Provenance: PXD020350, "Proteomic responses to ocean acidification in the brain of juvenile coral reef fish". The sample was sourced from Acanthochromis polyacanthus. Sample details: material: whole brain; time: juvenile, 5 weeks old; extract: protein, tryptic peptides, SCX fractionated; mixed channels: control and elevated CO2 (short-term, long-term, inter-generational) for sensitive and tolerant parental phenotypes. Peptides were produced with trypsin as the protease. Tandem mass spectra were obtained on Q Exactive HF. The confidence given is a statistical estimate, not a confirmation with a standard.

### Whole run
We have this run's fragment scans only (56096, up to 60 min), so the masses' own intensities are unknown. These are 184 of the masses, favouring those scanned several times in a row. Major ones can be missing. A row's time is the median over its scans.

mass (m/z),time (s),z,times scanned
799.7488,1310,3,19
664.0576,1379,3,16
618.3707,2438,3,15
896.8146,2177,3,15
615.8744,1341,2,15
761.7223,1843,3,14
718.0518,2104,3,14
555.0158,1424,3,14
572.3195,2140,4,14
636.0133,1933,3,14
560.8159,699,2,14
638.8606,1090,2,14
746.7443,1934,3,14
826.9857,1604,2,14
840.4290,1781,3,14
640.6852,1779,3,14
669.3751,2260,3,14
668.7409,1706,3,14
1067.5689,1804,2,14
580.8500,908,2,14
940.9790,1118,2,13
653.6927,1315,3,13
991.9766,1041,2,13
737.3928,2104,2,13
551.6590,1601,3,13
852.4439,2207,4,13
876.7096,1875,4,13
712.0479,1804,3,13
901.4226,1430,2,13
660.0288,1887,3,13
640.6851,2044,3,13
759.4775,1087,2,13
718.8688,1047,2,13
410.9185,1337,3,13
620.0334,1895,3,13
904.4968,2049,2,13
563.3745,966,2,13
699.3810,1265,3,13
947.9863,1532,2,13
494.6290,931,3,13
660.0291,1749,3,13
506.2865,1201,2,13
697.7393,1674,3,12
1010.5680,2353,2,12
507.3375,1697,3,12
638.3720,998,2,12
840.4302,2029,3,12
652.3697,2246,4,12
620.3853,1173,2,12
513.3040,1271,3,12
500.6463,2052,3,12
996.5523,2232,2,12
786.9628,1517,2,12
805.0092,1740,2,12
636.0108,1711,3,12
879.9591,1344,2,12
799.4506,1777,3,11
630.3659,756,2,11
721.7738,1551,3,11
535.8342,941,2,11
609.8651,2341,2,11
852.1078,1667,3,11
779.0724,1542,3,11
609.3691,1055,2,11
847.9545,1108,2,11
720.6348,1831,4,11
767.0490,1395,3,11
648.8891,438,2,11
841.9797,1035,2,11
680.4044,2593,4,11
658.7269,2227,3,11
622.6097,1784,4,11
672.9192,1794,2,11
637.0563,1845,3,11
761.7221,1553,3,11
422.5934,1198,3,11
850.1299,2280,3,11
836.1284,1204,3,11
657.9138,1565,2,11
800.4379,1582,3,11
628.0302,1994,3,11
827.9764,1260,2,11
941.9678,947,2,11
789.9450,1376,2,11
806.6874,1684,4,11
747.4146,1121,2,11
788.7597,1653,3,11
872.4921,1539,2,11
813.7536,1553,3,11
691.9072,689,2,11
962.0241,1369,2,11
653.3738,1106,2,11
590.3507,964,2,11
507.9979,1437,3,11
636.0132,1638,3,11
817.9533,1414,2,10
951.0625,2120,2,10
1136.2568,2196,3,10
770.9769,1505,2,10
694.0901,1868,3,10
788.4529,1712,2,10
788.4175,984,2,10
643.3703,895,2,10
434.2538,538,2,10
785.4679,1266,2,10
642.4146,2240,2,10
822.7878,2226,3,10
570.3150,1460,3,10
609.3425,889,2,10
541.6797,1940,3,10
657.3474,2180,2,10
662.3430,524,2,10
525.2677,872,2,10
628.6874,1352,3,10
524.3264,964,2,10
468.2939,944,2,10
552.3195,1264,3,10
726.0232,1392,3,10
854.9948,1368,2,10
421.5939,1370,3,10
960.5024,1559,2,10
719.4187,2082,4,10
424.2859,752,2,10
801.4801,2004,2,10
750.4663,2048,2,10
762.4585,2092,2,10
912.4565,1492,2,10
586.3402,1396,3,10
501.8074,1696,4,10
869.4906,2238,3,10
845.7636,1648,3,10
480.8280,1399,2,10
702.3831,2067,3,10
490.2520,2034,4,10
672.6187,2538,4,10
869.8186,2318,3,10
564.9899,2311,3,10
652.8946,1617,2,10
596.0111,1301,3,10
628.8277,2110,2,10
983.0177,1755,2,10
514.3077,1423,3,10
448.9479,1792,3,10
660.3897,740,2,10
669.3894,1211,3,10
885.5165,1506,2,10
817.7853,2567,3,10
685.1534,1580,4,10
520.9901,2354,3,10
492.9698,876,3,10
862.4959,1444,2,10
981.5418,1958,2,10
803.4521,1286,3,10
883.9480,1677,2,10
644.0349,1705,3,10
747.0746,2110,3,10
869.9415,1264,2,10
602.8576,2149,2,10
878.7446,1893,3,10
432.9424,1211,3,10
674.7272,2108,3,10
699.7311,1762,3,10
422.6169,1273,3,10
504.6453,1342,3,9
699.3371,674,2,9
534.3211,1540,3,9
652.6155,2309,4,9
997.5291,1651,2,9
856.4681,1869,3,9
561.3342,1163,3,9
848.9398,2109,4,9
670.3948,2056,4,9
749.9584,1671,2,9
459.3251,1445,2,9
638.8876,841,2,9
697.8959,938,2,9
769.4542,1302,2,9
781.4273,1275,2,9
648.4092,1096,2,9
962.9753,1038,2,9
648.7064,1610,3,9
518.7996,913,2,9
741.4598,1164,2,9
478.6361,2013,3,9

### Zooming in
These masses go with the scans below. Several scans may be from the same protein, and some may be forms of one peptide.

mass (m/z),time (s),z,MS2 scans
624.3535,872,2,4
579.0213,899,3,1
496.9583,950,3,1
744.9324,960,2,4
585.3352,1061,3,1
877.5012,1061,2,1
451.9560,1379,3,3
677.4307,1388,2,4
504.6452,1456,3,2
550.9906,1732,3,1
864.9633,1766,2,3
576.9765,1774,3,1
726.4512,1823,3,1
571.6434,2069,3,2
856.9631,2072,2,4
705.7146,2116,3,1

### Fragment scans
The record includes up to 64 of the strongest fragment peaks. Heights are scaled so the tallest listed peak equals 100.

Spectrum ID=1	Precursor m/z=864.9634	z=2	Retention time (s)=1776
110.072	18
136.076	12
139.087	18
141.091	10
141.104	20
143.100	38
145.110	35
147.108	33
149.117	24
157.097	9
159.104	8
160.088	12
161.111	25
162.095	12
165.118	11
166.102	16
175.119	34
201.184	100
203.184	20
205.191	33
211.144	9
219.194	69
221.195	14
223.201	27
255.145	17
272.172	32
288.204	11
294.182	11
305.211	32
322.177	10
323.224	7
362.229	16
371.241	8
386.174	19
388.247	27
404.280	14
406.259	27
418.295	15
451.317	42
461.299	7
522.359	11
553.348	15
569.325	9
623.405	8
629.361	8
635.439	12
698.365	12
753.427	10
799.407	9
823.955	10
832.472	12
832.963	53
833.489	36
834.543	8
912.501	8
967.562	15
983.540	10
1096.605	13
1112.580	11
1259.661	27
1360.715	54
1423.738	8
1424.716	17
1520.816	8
Assigned peaks: [(175.12, "y1 +R"), (272.17, "y2 +P"), (371.24, "y3 +V"), (406.26, "b1 +[iTRAQ8plex]-T"), (569.33, "b2 +Y"), (698.37, "b3 +E"), (912.50, "b5 +TL"), (983.54, "b6 +A"), (1112.58, "b7 +E"), (255.15, "y2-NH3"), (553.35, "y5-CH4SO"), (753.43, "y7-CH4SO"), (967.56, "y9-CH4SO"), (1096.61, "y10-CH4SO"), (1259.66, "y11-CH4SO"), (832.96, "precursor-CH4SO 2+"), (136.08, "imm. Y"), (305.21, "intact tag")]
Leading candidate: [iTRAQ8plex]-TYETLAEM[Oxidation]VVPR
Match confidence: 90%
Alternatives: -
Source protein: V-type proton ATPase subunit C (A0A3Q1FEW2)

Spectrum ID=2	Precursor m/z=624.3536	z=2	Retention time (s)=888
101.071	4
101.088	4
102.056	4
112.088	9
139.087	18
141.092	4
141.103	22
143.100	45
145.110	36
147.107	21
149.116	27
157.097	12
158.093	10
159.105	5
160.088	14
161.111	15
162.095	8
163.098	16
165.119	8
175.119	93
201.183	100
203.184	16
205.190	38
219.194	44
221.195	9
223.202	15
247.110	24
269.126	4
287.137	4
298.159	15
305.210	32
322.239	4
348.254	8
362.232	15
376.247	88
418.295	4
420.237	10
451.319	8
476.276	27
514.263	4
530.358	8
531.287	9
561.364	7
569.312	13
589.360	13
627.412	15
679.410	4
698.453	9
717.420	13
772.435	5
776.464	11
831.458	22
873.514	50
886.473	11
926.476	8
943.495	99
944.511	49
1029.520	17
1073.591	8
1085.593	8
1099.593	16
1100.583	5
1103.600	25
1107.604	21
Assigned peaks: [(175.12, "y1 +R"), (531.29, "y4 +NLE"), (772.44, "y6 +LQ"), (886.47, "y7 +N"), (362.23, "b1 +[iTRAQ8plex]-G"), (476.28, "b2 +N"), (589.36, "b3 +L"), (717.42, "b4 +Q"), (831.46, "b5 +N"), (1073.59, "b7 +LE"), (158.09, "y1-NH3"), (287.14, "y2-NH3"), (514.26, "y4-NH3"), (561.36, "a3"), (101.07, "imm. Q"), (102.06, "imm. E"), (112.09, "imm. R-NH3"), (305.21, "intact tag")]
Leading candidate: [iTRAQ8plex]-GNLQNLER
Match confidence: 99%
Alternatives: -
Source protein: V-type proton ATPase subunit C (A0A3Q1FEW2)

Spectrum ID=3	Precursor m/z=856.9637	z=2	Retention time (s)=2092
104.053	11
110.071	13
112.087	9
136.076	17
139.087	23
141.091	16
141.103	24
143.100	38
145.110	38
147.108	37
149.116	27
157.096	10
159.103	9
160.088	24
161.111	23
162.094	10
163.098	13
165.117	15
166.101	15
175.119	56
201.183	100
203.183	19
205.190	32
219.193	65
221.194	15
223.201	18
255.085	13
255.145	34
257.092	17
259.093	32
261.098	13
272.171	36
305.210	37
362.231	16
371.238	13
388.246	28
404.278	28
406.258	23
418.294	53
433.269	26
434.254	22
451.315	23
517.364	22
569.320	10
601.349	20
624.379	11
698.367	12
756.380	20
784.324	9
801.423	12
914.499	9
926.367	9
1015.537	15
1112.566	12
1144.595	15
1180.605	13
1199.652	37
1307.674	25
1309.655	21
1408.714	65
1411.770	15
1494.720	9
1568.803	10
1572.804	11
Against scan 1, the neutral mass is about 16.00 Da lighter. The peaks in common include scan 1's b1, b2, b3, b7, y1, y2 and y3.
Assigned peaks: [(175.12, "y1 +R"), (272.17, "y2 +P"), (371.24, "y3 +V"), (601.35, "y5 +MV"), (801.42, "y7 +AE"), (914.50, "y8 +L"), (1015.54, "y9 +T"), (1144.60, "y10 +E"), (1307.67, "y11 +Y"), (406.26, "b1 +[iTRAQ8plex]-T"), (569.32, "b2 +Y"), (698.37, "b3 +E"), (1112.57, "b7"), (255.15, "y2-NH3"), (104.05, "imm. M"), (112.09, "imm. R-NH3"), (136.08, "imm. Y"), (305.21, "intact tag")]
Leading candidate: [iTRAQ8plex]-TYETLAEMVVPR
Match confidence: 99%
Alternatives: -
Source protein: V-type proton ATPase subunit C (A0A3Q1FEW2)

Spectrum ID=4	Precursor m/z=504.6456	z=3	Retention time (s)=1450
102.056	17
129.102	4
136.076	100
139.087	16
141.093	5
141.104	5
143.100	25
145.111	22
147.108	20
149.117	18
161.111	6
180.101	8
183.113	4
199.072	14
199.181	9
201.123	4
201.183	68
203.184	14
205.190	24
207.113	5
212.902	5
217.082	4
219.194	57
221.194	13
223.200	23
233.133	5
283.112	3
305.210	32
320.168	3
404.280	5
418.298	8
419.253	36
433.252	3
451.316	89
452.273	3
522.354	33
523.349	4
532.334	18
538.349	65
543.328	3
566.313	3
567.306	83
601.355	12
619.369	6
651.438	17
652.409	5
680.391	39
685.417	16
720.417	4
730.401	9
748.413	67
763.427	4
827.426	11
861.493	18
Assigned peaks: [(451.32, "y1 +K[iTRAQ8plex]"), (538.35, "y2 +S"), (651.44, "y3 +I"), (419.25, "b1 +[iTRAQ8plex]-N"), (532.33, "b2 +I"), (619.37, "b3 +S"), (748.41, "b4 +E"), (861.49, "b5 +I"), (601.36, "b3-H2O"), (730.40, "b4-H2O"), (720.42, "a4"), (102.06, "imm. E"), (305.21, "intact tag")]
Leading candidate: [iTRAQ8plex]-NISEIISK[iTRAQ8plex]
Match confidence: 98%
Alternatives: -
Source protein: V-type proton ATPase subunit C (A0A3Q1FEW2)

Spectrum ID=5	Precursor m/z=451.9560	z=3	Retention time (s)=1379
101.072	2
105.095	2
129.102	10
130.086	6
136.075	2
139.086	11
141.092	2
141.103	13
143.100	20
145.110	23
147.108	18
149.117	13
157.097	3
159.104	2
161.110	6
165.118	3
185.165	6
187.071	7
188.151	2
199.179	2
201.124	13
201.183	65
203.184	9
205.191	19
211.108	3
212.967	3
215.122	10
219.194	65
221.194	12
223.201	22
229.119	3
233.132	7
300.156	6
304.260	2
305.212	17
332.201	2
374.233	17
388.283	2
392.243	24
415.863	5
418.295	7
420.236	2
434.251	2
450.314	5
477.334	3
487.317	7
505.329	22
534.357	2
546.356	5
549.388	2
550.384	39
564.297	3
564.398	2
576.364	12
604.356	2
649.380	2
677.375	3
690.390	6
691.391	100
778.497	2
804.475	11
Assigned peaks: [(550.38, "y2 +VK[iTRAQ8plex]"), (778.50, "y4 +DI"), (392.24, "b1 +[iTRAQ8plex]-S"), (505.33, "b2 +L"), (576.36, "b3 +A"), (691.39, "b4 +D"), (804.48, "b5 +I"), (487.32, "b2-H2O"), (477.33, "a2"), (300.16, "int. LAD"), (305.21, "intact tag")]
Leading candidate: [iTRAQ8plex]-SLADIVK[iTRAQ8plex]
Match confidence: 95%
Alternatives: -
Source protein: V-type proton ATPase subunit C (A0A3Q1FEW2)

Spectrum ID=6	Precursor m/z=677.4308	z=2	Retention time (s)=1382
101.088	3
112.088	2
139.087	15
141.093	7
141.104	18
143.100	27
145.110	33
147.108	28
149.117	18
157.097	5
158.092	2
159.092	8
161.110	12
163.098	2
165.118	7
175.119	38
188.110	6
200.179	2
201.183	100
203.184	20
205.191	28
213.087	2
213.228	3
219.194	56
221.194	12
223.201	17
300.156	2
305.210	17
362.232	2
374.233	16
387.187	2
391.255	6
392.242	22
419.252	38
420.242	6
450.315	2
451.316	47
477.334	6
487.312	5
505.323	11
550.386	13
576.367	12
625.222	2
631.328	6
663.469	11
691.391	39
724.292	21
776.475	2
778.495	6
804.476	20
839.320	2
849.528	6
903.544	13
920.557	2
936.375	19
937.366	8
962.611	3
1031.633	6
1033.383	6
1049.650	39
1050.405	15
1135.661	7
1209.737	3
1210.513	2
Same neutral mass as scan 5, at another charge and at about the same time. The peaks in common include scan 5's b1, b2, b3, b4, b5, y2 and y4.
Assigned peaks: [(451.32, "y1 +K[iTRAQ8plex]"), (550.39, "y2 +V"), (663.47, "y3 +I"), (778.50, "y4 +D"), (849.53, "y5 +A"), (962.61, "y6 +L"), (392.24, "b1 +[iTRAQ8plex]-S"), (505.32, "b2 +L"), (576.37, "b3 +A"), (691.39, "b4 +D"), (804.48, "b5 +I"), (903.54, "b6 +V"), (487.31, "b2-H2O"), (477.33, "a2"), (776.48, "a5"), (300.16, "int. LAD"), (305.21, "intact tag")]
Leading candidate: [iTRAQ8plex]-SLADIVK[iTRAQ8plex]
Match confidence: 99%
Alternatives: -
Source protein: V-type proton ATPase subunit C (A0A3Q1FEW2)

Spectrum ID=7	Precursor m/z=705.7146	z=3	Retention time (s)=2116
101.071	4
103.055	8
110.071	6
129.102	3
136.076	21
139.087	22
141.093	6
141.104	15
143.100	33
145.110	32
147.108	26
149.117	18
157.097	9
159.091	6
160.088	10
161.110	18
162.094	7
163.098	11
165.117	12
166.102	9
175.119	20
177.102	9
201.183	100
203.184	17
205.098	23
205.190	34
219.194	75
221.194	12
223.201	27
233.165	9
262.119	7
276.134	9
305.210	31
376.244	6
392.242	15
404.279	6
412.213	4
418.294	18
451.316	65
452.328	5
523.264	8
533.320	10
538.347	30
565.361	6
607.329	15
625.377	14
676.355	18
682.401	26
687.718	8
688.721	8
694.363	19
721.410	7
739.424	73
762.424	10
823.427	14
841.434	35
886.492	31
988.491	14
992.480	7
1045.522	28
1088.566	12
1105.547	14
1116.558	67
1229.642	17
Assigned peaks: [(451.32, "y1 +K[iTRAQ8plex]"), (538.35, "y2 +S"), (625.38, "y3 +S"), (682.40, "y4 +G"), (739.42, "y5 +G"), (886.49, "y6 +F"), (392.24, "b1 +[iTRAQ8plex]-S"), (607.33, "b3 +SQ"), (694.36, "b4 +S"), (841.43, "b5 +F"), (988.49, "b6 +F"), (1045.52, "b7 +G"), (1116.56, "b8 +A"), (1229.64, "b9 +L"), (721.41, "y5-H2O"), (676.36, "b4-H2O"), (823.43, "b5-H2O"), (1088.57, "a8"), (262.12, "int. FGG"), (276.13, "int. FGA"), (101.07, "imm. Q"), (305.21, "intact tag")]
Leading candidate: [iTRAQ8plex]-SSQSFFGALFGGSSK[iTRAQ8plex]
Match confidence: 99%
Alternatives: -
Source protein: N-ethylmaleimide-sensitive factor attachment protein, alpha b (A0A3Q1FV42)

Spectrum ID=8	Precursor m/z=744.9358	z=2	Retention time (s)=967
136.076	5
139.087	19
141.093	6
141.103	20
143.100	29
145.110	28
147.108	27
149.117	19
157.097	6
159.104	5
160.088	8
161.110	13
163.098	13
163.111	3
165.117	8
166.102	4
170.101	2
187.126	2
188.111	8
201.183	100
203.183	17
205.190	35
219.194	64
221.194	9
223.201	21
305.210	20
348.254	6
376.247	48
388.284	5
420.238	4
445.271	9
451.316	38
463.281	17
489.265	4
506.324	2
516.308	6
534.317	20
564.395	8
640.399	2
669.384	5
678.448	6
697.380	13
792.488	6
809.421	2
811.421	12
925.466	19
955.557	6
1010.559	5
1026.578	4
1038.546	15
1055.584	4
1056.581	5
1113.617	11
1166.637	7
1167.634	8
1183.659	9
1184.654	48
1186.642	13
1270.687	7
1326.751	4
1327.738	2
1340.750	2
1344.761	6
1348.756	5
Assigned peaks: [(451.32, "y1 +K[iTRAQ8plex]"), (564.40, "y2 +L"), (678.45, "y3 +N"), (792.49, "y4 +N"), (955.56, "y5 +Y"), (1026.58, "y6 +A"), (1113.62, "y7 +S"), (376.25, "b1 +[iTRAQ8plex]-A"), (463.28, "b2 +S"), (534.32, "b3 +A"), (697.38, "b4 +Y"), (811.42, "b5 +N"), (925.47, "b6 +N"), (1038.55, "b7 +L"), (445.27, "b2-H2O"), (516.31, "b3-H2O"), (348.25, "a1"), (506.32, "a3"), (669.38, "a4"), (1010.56, "a7"), (136.08, "imm. Y"), (305.21, "intact tag")]
Leading candidate: [iTRAQ8plex]-ASAYNNLK[iTRAQ8plex]
Match confidence: 99%
Alternatives: -
Source protein: V-type proton ATPase subunit C (A0A3Q1FEW2)

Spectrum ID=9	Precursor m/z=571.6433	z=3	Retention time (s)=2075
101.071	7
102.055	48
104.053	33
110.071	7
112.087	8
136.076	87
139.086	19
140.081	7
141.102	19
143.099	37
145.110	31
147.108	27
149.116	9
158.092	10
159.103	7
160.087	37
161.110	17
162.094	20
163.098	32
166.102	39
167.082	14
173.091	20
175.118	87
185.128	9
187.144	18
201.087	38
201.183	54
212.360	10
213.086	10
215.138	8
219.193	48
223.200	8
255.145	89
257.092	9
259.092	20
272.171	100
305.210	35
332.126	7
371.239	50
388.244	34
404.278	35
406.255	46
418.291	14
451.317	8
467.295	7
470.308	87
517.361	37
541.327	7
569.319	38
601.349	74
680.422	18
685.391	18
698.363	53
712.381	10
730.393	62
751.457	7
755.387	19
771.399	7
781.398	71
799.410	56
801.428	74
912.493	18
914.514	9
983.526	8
Same neutral mass as scan 3, in a different charge state and at about the same time. Recurring here: that scan's b2, b3, y1, y2, y3, y5, y7 and y8.
Assigned peaks: [(175.12, "y1 +R"), (272.17, "y2 +P"), (371.24, "y3 +V"), (470.31, "y4 +V"), (601.35, "y5 +M"), (730.39, "y6 +E"), (801.43, "y7 +A"), (914.51, "y8 +L"), (406.26, "b1 +[iTRAQ8plex]-T"), (569.32, "b2 +Y"), (698.36, "b3 +E"), (799.41, "b4 +T"), (912.49, "b5 +L"), (983.53, "b6 +A"), (158.09, "y1-NH3"), (255.15, "y2-NH3"), (712.38, "y6-H2O"), (781.40, "b4-H2O"), (541.33, "a2"), (173.09, "int. AE-CO"), (185.13, "int. LA"), (187.14, "int. TL-CO"), (201.09, "int. AE"), (215.14, "int. TL"), (332.13, "int. AEM"), (102.06, "imm. E"), (104.05, "imm. M"), (112.09, "imm. R-NH3"), (136.08, "imm. Y"), (305.21, "intact tag")]
Leading candidate: [iTRAQ8plex]-TYETLAEMVVPR
Match confidence: 99%
Alternatives: -
Source protein: V-type proton ATPase subunit C (A0A3Q1FEW2)

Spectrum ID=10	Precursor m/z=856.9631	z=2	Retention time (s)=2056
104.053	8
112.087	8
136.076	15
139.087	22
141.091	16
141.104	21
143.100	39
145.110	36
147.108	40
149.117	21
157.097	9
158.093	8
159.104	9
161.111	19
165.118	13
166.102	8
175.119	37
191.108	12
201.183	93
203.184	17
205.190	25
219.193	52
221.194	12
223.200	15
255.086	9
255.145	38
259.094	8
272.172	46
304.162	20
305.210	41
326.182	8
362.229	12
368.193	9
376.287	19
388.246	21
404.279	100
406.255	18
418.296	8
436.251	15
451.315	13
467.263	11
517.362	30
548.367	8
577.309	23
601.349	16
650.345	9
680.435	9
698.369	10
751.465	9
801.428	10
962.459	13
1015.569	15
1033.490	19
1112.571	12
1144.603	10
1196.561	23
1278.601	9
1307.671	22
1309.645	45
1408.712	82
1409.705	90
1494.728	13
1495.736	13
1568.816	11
The same precursor as scan 3. Shared peaks include scan 3's b3, b7, y1, y2, y5, y7, y10 and y11.
Assigned peaks: [(175.12, "y1 +R"), (272.17, "y2 +P"), (601.35, "y5 +MVV"), (801.43, "y7 +AE"), (1015.57, "y9 +TL"), (1144.60, "y10 +E"), (1307.67, "y11 +Y"), (406.26, "b1 +[iTRAQ8plex]-T"), (698.37, "b3 +YE"), (1112.57, "b7"), (158.09, "y1-NH3"), (255.15, "y2-NH3"), (104.05, "imm. M"), (112.09, "imm. R-NH3"), (136.08, "imm. Y")]
Leading candidate: [iTRAQ8plex]-TYETLAEMVVPR
Match confidence: 99%
Alternatives: -
Source protein: V-type proton ATPase subunit C (A0A3Q1FEW2)

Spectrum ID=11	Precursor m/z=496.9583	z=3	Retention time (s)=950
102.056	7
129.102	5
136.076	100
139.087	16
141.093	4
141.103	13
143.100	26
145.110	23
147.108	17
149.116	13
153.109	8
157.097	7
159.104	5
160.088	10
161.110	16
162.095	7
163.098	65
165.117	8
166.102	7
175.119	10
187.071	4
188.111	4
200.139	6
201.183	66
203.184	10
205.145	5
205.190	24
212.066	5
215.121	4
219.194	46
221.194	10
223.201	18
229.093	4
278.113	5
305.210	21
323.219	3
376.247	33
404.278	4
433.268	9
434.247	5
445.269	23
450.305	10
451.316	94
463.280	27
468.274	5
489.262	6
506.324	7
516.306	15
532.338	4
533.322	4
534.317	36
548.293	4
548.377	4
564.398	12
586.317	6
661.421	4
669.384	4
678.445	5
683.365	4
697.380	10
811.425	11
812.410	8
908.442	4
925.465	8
The same neutral mass as scan 8, at another charge and at about the same time. Shared peaks include scan 8's b2, b3, b4, b5, b6, y1, y2 and y3.
Assigned peaks: [(451.32, "y1 +K[iTRAQ8plex]"), (564.40, "y2 +L"), (678.45, "y3 +N"), (376.25, "b1 +[iTRAQ8plex]-A"), (463.28, "b2 +S"), (534.32, "b3 +A"), (697.38, "b4 +Y"), (811.43, "b5 +N"), (925.47, "b6 +N"), (661.42, "y3-NH3"), (445.27, "b2-H2O"), (516.31, "b3-H2O"), (908.44, "b6-NH3"), (506.32, "a3"), (669.38, "a4"), (229.09, "int. NN"), (278.11, "int. YN"), (136.08, "imm. Y"), (305.21, "intact tag")]
Leading candidate: [iTRAQ8plex]-ASAYNNLK[iTRAQ8plex]
Match confidence: 99%
Alternatives: -
Source protein: V-type proton ATPase subunit C (A0A3Q1FEW2)

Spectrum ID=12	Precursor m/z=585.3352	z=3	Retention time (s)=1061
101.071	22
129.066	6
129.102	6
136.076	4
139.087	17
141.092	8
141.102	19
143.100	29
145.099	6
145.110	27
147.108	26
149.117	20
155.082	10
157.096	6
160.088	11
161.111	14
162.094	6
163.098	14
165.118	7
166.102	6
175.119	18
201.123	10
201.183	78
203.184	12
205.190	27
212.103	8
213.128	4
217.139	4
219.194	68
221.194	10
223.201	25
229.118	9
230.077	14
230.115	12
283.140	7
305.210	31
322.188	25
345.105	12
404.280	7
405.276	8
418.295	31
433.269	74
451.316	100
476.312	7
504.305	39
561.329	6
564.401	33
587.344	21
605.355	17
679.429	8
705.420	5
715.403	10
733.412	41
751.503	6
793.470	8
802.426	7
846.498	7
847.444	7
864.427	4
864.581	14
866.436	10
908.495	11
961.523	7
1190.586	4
Assigned peaks: [(451.32, "y1 +K[iTRAQ8plex]"), (564.40, "y2 +L"), (679.43, "y3 +D"), (793.47, "y4 +N"), (908.50, "y5 +D"), (433.27, "b1 +[iTRAQ8plex]-Q"), (504.31, "b2 +A"), (605.36, "b3 +T"), (733.41, "b4 +Q"), (846.50, "b5 +I"), (961.52, "b6 +D"), (1190.59, "b8 +ND"), (587.34, "b3-H2O"), (715.40, "b4-H2O"), (405.28, "a1"), (476.31, "a2"), (705.42, "a4"), (345.11, "int. DND"), (101.07, "imm. Q"), (305.21, "intact tag")]
Leading candidate: [iTRAQ8plex]-QATQIDNDLK[iTRAQ8plex]
Match confidence: 99%
Alternatives: -
Source protein: V-type proton ATPase subunit C (A0A3Q1FEW2)

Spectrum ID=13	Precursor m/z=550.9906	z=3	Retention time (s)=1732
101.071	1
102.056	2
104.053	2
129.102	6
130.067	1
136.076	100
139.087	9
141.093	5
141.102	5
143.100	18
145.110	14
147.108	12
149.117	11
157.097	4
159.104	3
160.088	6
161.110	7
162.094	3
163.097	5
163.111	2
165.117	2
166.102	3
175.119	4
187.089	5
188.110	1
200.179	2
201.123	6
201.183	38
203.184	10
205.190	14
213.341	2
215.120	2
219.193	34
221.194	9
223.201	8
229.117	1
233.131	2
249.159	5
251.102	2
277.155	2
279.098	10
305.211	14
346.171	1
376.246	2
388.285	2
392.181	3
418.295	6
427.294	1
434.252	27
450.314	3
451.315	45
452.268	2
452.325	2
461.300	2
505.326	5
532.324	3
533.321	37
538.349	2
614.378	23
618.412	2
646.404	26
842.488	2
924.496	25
Assigned peaks: [(451.32, "y1 +K[iTRAQ8plex]"), (614.38, "y2 +Y"), (842.49, "y4 +DL"), (434.25, "b1 +[iTRAQ8plex]-E"), (533.32, "b2 +V"), (646.40, "b3 +L"), (924.50, "b5 +YD"), (505.33, "a2"), (618.41, "a3"), (201.12, "int. DL-CO"), (229.12, "int. DL"), (249.16, "int. LY-CO"), (251.10, "int. YD-CO"), (277.16, "int. LY"), (279.10, "int. YD"), (392.18, "int. LYD"), (102.06, "imm. E"), (136.08, "imm. Y"), (305.21, "intact tag")]
Leading candidate: [iTRAQ8plex]-EVLYDLYK[iTRAQ8plex]
Match confidence: 99%
Alternatives: -
Source protein: V-type proton ATPase subunit C (A0A3Q1FEW2)

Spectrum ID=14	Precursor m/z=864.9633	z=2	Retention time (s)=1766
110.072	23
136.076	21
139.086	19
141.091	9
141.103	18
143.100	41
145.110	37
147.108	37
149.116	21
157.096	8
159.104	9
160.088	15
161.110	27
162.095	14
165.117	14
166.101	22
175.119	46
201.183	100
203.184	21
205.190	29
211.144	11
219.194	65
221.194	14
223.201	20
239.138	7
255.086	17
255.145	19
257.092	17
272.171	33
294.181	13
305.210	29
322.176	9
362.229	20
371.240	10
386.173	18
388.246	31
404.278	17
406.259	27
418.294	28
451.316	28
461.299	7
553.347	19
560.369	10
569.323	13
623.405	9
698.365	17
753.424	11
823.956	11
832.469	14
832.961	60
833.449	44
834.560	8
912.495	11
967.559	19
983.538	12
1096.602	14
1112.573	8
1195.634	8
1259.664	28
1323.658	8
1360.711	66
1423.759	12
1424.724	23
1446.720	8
Same precursor as scan 1 and at about the same time. Recurring here: that scan's b2, b3, b5, b6, b7, y1, y2 and y3.
Assigned peaks: [(175.12, "y1 +R"), (272.17, "y2 +P"), (371.24, "y3 +V"), (1323.66, "y11"), (406.26, "b1 +[iTRAQ8plex]-T"), (569.32, "b2 +Y"), (698.37, "b3 +E"), (912.50, "b5 +TL"), (983.54, "b6 +A"), (1112.57, "b7 +E"), (255.15, "y2-NH3"), (553.35, "y5-CH4SO"), (753.42, "y7-CH4SO"), (967.56, "y9-CH4SO"), (1096.60, "y10-CH4SO"), (1259.66, "y11-CH4SO"), (832.96, "precursor-CH4SO 2+"), (136.08, "imm. Y"), (305.21, "intact tag")]
Leading candidate: [iTRAQ8plex]-TYETLAEM[Oxidation]VVPR
Match confidence: 99%
Alternatives: -
Source protein: V-type proton ATPase subunit C (A0A3Q1FEW2)

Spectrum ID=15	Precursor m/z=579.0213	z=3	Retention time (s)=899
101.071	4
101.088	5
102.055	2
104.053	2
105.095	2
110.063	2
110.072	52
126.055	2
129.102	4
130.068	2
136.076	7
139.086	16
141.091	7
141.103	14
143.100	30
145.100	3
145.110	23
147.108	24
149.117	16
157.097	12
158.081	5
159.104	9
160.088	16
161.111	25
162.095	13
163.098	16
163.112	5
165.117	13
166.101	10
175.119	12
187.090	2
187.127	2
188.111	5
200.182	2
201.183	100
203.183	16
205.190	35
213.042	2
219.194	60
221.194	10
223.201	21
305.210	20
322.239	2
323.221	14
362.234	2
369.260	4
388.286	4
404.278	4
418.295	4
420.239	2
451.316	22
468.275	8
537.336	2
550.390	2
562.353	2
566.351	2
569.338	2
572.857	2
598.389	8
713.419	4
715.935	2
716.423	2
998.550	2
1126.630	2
Assigned peaks: [(451.32, "y1 +K[iTRAQ8plex]"), (598.39, "y2 +F"), (713.42, "y3 +D"), (998.55, "y6 +AVD"), (369.26, "b1 2+ +[iTRAQ8plex]-K[iTRAQ8plex]"), (569.34, "b5 2+")]
Leading candidate: [iTRAQ8plex]-K[iTRAQ8plex]AVDDFK[iTRAQ8plex]
Match confidence: 50%
Alternatives: -
Source protein: V-type proton ATPase subunit C (A0A3Q1FEW2), if the peptide is right

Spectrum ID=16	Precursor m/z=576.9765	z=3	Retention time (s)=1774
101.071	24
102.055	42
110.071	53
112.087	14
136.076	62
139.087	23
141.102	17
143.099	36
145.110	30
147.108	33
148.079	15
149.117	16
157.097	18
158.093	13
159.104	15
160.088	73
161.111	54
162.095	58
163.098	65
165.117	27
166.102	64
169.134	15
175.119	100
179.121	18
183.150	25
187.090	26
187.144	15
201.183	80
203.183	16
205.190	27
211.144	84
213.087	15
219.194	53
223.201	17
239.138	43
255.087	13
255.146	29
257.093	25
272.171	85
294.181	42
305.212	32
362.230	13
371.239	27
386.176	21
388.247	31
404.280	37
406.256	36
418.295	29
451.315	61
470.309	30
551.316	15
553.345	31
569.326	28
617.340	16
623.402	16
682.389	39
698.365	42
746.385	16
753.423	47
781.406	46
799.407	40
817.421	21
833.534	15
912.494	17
The same neutral mass as scan 14, at another charge and at about the same time. Shared peaks include that scan's b1, b2, b3, b5, y1, y2 and y3.
Assigned peaks: [(175.12, "y1 +R"), (272.17, "y2 +P"), (371.24, "y3 +V"), (470.31, "y4 +V"), (617.34, "y5 +M[Oxidation]"), (746.39, "y6 +E"), (817.42, "y7 +A"), (406.26, "b1 +[iTRAQ8plex]-T"), (569.33, "b2 +Y"), (698.37, "b3 +E"), (799.41, "b4 +T"), (912.49, "b5 +L"), (158.09, "y1-NH3"), (255.15, "y2-NH3"), (553.35, "y5-CH4SO"), (682.39, "y6-CH4SO"), (753.42, "y7-CH4SO"), (551.32, "b2-H2O"), (781.41, "b4-H2O"), (102.06, "imm. E"), (112.09, "imm. R-NH3"), (136.08, "imm. Y"), (305.21, "intact tag")]
Leading candidate: [iTRAQ8plex]-TYETLAEM[Oxidation]VVPR
Match confidence: 99%
Alternatives: -
Source protein: V-type proton ATPase subunit C (A0A3Q1FEW2)

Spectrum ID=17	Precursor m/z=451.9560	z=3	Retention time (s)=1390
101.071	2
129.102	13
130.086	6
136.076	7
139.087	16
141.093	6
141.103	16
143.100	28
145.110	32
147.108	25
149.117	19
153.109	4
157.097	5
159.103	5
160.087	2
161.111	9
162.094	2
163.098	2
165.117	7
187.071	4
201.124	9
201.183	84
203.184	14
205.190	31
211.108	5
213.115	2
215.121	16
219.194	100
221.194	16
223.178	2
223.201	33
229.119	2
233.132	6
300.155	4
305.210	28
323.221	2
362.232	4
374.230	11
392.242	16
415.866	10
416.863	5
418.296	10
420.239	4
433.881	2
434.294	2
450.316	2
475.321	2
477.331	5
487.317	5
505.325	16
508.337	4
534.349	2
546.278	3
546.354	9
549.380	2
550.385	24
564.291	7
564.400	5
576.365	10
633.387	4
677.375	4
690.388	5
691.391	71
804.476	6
Same precursor as scan 5 and at about the same time. The peaks in common include scan 5's b1, b2, b3, b4, b5 and y2.
Assigned peaks: [(550.39, "y2 +VK[iTRAQ8plex]"), (392.24, "b1 +[iTRAQ8plex]-S"), (505.33, "b2 +L"), (576.37, "b3 +A"), (691.39, "b4 +D"), (804.48, "b5 +I"), (434.29, "y1-NH3"), (487.32, "b2-H2O"), (477.33, "a2"), (305.21, "intact tag")]
Leading candidate: [iTRAQ8plex]-SLADIVK[iTRAQ8plex]
Match confidence: 95%
Alternatives: -
Source protein: V-type proton ATPase subunit C (A0A3Q1FEW2)

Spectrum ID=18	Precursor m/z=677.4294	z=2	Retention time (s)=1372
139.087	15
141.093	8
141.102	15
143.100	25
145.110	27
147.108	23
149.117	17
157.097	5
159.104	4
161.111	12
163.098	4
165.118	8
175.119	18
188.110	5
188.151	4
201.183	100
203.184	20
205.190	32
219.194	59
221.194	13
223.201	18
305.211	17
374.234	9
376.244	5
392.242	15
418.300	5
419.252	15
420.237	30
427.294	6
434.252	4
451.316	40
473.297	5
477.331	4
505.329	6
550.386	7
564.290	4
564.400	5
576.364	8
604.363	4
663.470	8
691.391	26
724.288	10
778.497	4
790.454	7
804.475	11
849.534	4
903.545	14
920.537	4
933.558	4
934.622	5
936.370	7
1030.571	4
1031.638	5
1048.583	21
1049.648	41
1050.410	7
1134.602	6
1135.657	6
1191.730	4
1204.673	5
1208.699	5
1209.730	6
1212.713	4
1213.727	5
The same neutral mass as scan 5, at another charge and at about the same time. Recurring here: that scan's b1, b2, b3, b4, b5, y2 and y4.
Assigned peaks: [(451.32, "y1 +K[iTRAQ8plex]"), (550.39, "y2 +V"), (663.47, "y3 +I"), (778.50, "y4 +D"), (849.53, "y5 +A"), (392.24, "b1 +[iTRAQ8plex]-S"), (505.33, "b2 +L"), (576.36, "b3 +A"), (691.39, "b4 +D"), (804.48, "b5 +I"), (903.55, "b6 +V"), (473.30, "y6-NH3 2+"), (477.33, "a2"), (305.21, "intact tag")]
Leading candidate: [iTRAQ8plex]-SLADIVK[iTRAQ8plex]
Match confidence: 99%
Alternatives: -
Source protein: V-type proton ATPase subunit C (A0A3Q1FEW2)

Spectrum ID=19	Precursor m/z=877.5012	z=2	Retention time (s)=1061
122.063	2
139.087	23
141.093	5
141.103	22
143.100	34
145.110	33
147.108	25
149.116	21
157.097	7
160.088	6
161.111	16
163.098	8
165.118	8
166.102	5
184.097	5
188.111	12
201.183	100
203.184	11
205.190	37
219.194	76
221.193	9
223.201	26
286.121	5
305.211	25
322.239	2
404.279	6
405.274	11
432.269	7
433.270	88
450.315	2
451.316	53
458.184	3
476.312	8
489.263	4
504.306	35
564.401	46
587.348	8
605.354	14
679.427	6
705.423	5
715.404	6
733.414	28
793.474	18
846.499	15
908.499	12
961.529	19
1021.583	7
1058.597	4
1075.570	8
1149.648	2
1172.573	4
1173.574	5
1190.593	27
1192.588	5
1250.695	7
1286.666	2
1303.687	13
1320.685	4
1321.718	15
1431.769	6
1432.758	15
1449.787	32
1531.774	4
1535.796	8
Same neutral mass as scan 12, in a different charge state and at about the same time. Recurring here: scan 12's b5, b6, b8, y1, y2, y3, y4 and y5.
Assigned peaks: [(451.32, "y1 +K[iTRAQ8plex]"), (564.40, "y2 +L"), (679.43, "y3 +D"), (793.47, "y4 +N"), (908.50, "y5 +D"), (1021.58, "y6 +I"), (1149.65, "y7 +Q"), (1250.70, "y8 +T"), (1321.72, "y9 +A"), (433.27, "b1 +[iTRAQ8plex]-Q"), (504.31, "b2 +A"), (605.35, "b3 +T"), (733.41, "b4 +Q"), (846.50, "b5 +I"), (961.53, "b6 +D"), (1075.57, "b7 +N"), (1190.59, "b8 +D"), (1303.69, "b9 +L"), (587.35, "b3-H2O"), (715.40, "b4-H2O"), (1172.57, "b8-H2O"), (1173.57, "b8-NH3"), (1286.67, "b9-NH3"), (405.27, "a1"), (476.31, "a2"), (705.42, "a4"), (305.21, "intact tag")]
Leading candidate: [iTRAQ8plex]-QATQIDNDLK[iTRAQ8plex]
Match confidence: 99%
Alternatives: -
Source protein: V-type proton ATPase subunit C (A0A3Q1FEW2)

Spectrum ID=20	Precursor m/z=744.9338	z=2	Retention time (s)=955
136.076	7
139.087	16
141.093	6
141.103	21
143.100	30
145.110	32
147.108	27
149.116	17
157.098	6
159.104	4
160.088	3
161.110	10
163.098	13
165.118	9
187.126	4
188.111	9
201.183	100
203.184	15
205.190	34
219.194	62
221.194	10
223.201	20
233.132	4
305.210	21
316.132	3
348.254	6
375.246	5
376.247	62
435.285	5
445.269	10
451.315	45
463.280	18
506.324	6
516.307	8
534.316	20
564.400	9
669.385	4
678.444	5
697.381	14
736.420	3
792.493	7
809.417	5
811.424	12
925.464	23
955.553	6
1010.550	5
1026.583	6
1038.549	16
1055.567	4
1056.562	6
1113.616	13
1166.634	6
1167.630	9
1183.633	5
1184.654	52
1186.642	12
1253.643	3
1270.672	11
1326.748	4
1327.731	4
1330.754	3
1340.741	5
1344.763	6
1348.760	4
Same neutral mass as scan 11, in a different charge state and at about the same time. Shared peaks include scan 11's b2, b3, b4, b5, b6, y1, y2 and y3.
Assigned peaks: [(451.32, "y1 +K[iTRAQ8plex]"), (564.40, "y2 +L"), (678.44, "y3 +N"), (792.49, "y4 +N"), (955.55, "y5 +Y"), (1026.58, "y6 +A"), (1113.62, "y7 +S"), (376.25, "b1 +[iTRAQ8plex]-A"), (463.28, "b2 +S"), (534.32, "b3 +A"), (697.38, "b4 +Y"), (811.42, "b5 +N"), (925.46, "b6 +N"), (1038.55, "b7 +L"), (445.27, "b2-H2O"), (516.31, "b3-H2O"), (348.25, "a1"), (435.29, "a2"), (506.32, "a3"), (669.39, "a4"), (1010.55, "a7"), (736.42, "precursor-NH3 2+"), (136.08, "imm. Y"), (305.21, "intact tag")]
Leading candidate: [iTRAQ8plex]-ASAYNNLK[iTRAQ8plex]
Match confidence: 99%
Alternatives: -
Source protein: V-type proton ATPase subunit C (A0A3Q1FEW2)

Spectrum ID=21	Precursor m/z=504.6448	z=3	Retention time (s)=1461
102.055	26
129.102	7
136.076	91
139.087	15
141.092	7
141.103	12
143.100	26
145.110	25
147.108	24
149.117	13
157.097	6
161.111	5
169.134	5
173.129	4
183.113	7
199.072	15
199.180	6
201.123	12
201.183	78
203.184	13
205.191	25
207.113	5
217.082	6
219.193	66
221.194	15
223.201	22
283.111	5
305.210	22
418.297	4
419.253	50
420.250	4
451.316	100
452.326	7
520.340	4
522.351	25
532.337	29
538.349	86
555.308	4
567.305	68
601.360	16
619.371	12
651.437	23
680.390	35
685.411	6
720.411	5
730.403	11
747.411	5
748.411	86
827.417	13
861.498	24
Same precursor as scan 4 and at about the same time. Shared peaks include that scan's b1, b2, b3, b4, b5, y1, y2 and y3.
Assigned peaks: [(451.32, "y1 +K[iTRAQ8plex]"), (538.35, "y2 +S"), (651.44, "y3 +I"), (419.25, "b1 +[iTRAQ8plex]-N"), (532.34, "b2 +I"), (619.37, "b3 +S"), (748.41, "b4 +E"), (861.50, "b5 +I"), (520.34, "y2-H2O"), (601.36, "b3-H2O"), (730.40, "b4-H2O"), (102.06, "imm. E"), (305.21, "intact tag")]
Leading candidate: [iTRAQ8plex]-NISEIISK[iTRAQ8plex]
Match confidence: 98%
Alternatives: -
Source protein: V-type proton ATPase subunit C (A0A3Q1FEW2)

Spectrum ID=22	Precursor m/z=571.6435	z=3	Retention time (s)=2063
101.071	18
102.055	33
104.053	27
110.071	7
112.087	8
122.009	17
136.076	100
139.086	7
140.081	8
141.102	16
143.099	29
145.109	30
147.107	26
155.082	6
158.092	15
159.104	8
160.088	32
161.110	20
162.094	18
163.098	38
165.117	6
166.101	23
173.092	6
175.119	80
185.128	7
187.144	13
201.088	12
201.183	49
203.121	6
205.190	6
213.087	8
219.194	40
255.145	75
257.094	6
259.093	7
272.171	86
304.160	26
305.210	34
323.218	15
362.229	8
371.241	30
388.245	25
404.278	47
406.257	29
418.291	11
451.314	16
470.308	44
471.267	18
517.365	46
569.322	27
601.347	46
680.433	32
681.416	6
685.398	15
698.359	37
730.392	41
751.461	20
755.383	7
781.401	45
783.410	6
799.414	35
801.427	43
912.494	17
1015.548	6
The same precursor as scan 9 and at about the same time. Recurring here: scan 9's b5, y1, y2, y3, y4, y5, y6 and y7.
Assigned peaks: [(175.12, "y1 +R"), (272.17, "y2 +P"), (371.24, "y3 +V"), (470.31, "y4 +V"), (601.35, "y5 +M"), (730.39, "y6 +E"), (801.43, "y7 +A"), (1015.55, "y9 +TL"), (406.26, "b1 +[iTRAQ8plex]-T"), (569.32, "b2 +Y"), (698.36, "b3 +E"), (799.41, "b4 +T"), (912.49, "b5 +L"), (158.09, "y1-NH3"), (255.15, "y2-NH3"), (783.41, "y7-H2O"), (781.40, "b4-H2O"), (173.09, "int. AE-CO"), (185.13, "int. LA"), (201.09, "int. AE"), (102.06, "imm. E"), (104.05, "imm. M"), (112.09, "imm. R-NH3"), (136.08, "imm. Y"), (305.21, "intact tag")]
Leading candidate: [iTRAQ8plex]-TYETLAEMVVPR
Match confidence: 99%
Alternatives: -
Source protein: V-type proton ATPase subunit C (A0A3Q1FEW2)

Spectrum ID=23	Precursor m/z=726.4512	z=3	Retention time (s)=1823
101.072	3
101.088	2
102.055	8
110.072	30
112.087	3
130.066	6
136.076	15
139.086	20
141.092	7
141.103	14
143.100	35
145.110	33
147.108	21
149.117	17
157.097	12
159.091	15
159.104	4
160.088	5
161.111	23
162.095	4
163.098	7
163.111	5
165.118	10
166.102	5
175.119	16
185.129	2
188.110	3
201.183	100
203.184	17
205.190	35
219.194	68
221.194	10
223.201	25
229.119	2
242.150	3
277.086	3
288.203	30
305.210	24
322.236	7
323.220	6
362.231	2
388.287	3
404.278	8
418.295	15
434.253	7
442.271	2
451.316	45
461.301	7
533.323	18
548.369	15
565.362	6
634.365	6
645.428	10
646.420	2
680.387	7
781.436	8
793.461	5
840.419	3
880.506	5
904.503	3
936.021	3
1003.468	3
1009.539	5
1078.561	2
Assigned peaks: [(451.32, "y1 +K[iTRAQ8plex]"), (418.30, "b1 +[iTRAQ8plex]-L"), (533.32, "b2 +D"), (634.37, "b3 +T"), (781.44, "b4 +F"), (880.51, "b5 +V"), (1009.54, "b6 +E"), (1078.56, "b7-H2O"), (102.06, "imm. E"), (305.21, "intact tag")]
Leading candidate: [iTRAQ8plex]-LDTFVESVVK[iTRAQ8plex]K[iTRAQ8plex]
Match confidence: 90%
Alternatives: -
Source protein: V-type proton ATPase subunit C (A0A3Q1FEW2)

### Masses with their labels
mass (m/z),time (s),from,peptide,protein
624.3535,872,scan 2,[iTRAQ8plex]-GNLQNLER,V-type proton ATPase subunit C (A0A3Q1FEW2)
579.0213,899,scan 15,[iTRAQ8plex]-K[iTRAQ8plex]AVDDFK[iTRAQ8plex] (only a guess),"V-type proton ATPase subunit C (A0A3Q1FEW2), if the peptide is right"
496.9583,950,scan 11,[iTRAQ8plex]-ASAYNNLK[iTRAQ8plex],V-type proton ATPase subunit C (A0A3Q1FEW2)
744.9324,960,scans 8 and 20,[iTRAQ8plex]-ASAYNNLK[iTRAQ8plex],V-type proton ATPase subunit C (A0A3Q1FEW2)
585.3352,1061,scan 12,[iTRAQ8plex]-QATQIDNDLK[iTRAQ8plex],V-type proton ATPase subunit C (A0A3Q1FEW2)
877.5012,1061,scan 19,[iTRAQ8plex]-QATQIDNDLK[iTRAQ8plex],V-type proton ATPase subunit C (A0A3Q1FEW2)
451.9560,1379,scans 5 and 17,[iTRAQ8plex]-SLADIVK[iTRAQ8plex],V-type proton ATPase subunit C (A0A3Q1FEW2)
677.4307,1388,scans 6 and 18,[iTRAQ8plex]-SLADIVK[iTRAQ8plex],V-type proton ATPase subunit C (A0A3Q1FEW2)
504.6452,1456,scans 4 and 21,[iTRAQ8plex]-NISEIISK[iTRAQ8plex],V-type proton ATPase subunit C (A0A3Q1FEW2)
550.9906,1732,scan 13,[iTRAQ8plex]-EVLYDLYK[iTRAQ8plex],V-type proton ATPase subunit C (A0A3Q1FEW2)
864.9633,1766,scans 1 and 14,[iTRAQ8plex]-TYETLAEM[Oxidation]VVPR,V-type proton ATPase subunit C (A0A3Q1FEW2)
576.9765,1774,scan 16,[iTRAQ8plex]-TYETLAEM[Oxidation]VVPR,V-type proton ATPase subunit C (A0A3Q1FEW2)
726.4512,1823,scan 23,[iTRAQ8plex]-LDTFVESVVK[iTRAQ8plex]K[iTRAQ8plex],V-type proton ATPase subunit C (A0A3Q1FEW2)
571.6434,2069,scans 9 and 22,[iTRAQ8plex]-TYETLAEMVVPR,V-type proton ATPase subunit C (A0A3Q1FEW2)
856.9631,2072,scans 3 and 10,[iTRAQ8plex]-TYETLAEMVVPR,V-type proton ATPase subunit C (A0A3Q1FEW2)
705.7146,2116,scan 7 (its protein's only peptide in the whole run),[iTRAQ8plex]-SSQSFFGALFGGSSK[iTRAQ8plex],"N-ethylmaleimide-sensitive factor attachment protein, alpha b (A0A3Q1FV42) (rests on one peptide)"

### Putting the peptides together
- Scans 1, 2, 3, 4, 5, 6, 8, 9, 10, 11, 12, 13, 14, 16, 17, 18, 19, 20, 21, 22 and 23: 8 peptides of V-type proton ATPase subunit C (A0A3Q1FEW2). These scans cover residues 61-71, 120-137, 140-155, 165-171, 200-211 and 333-340 of its 382 residues. Scan 15 may belong here too.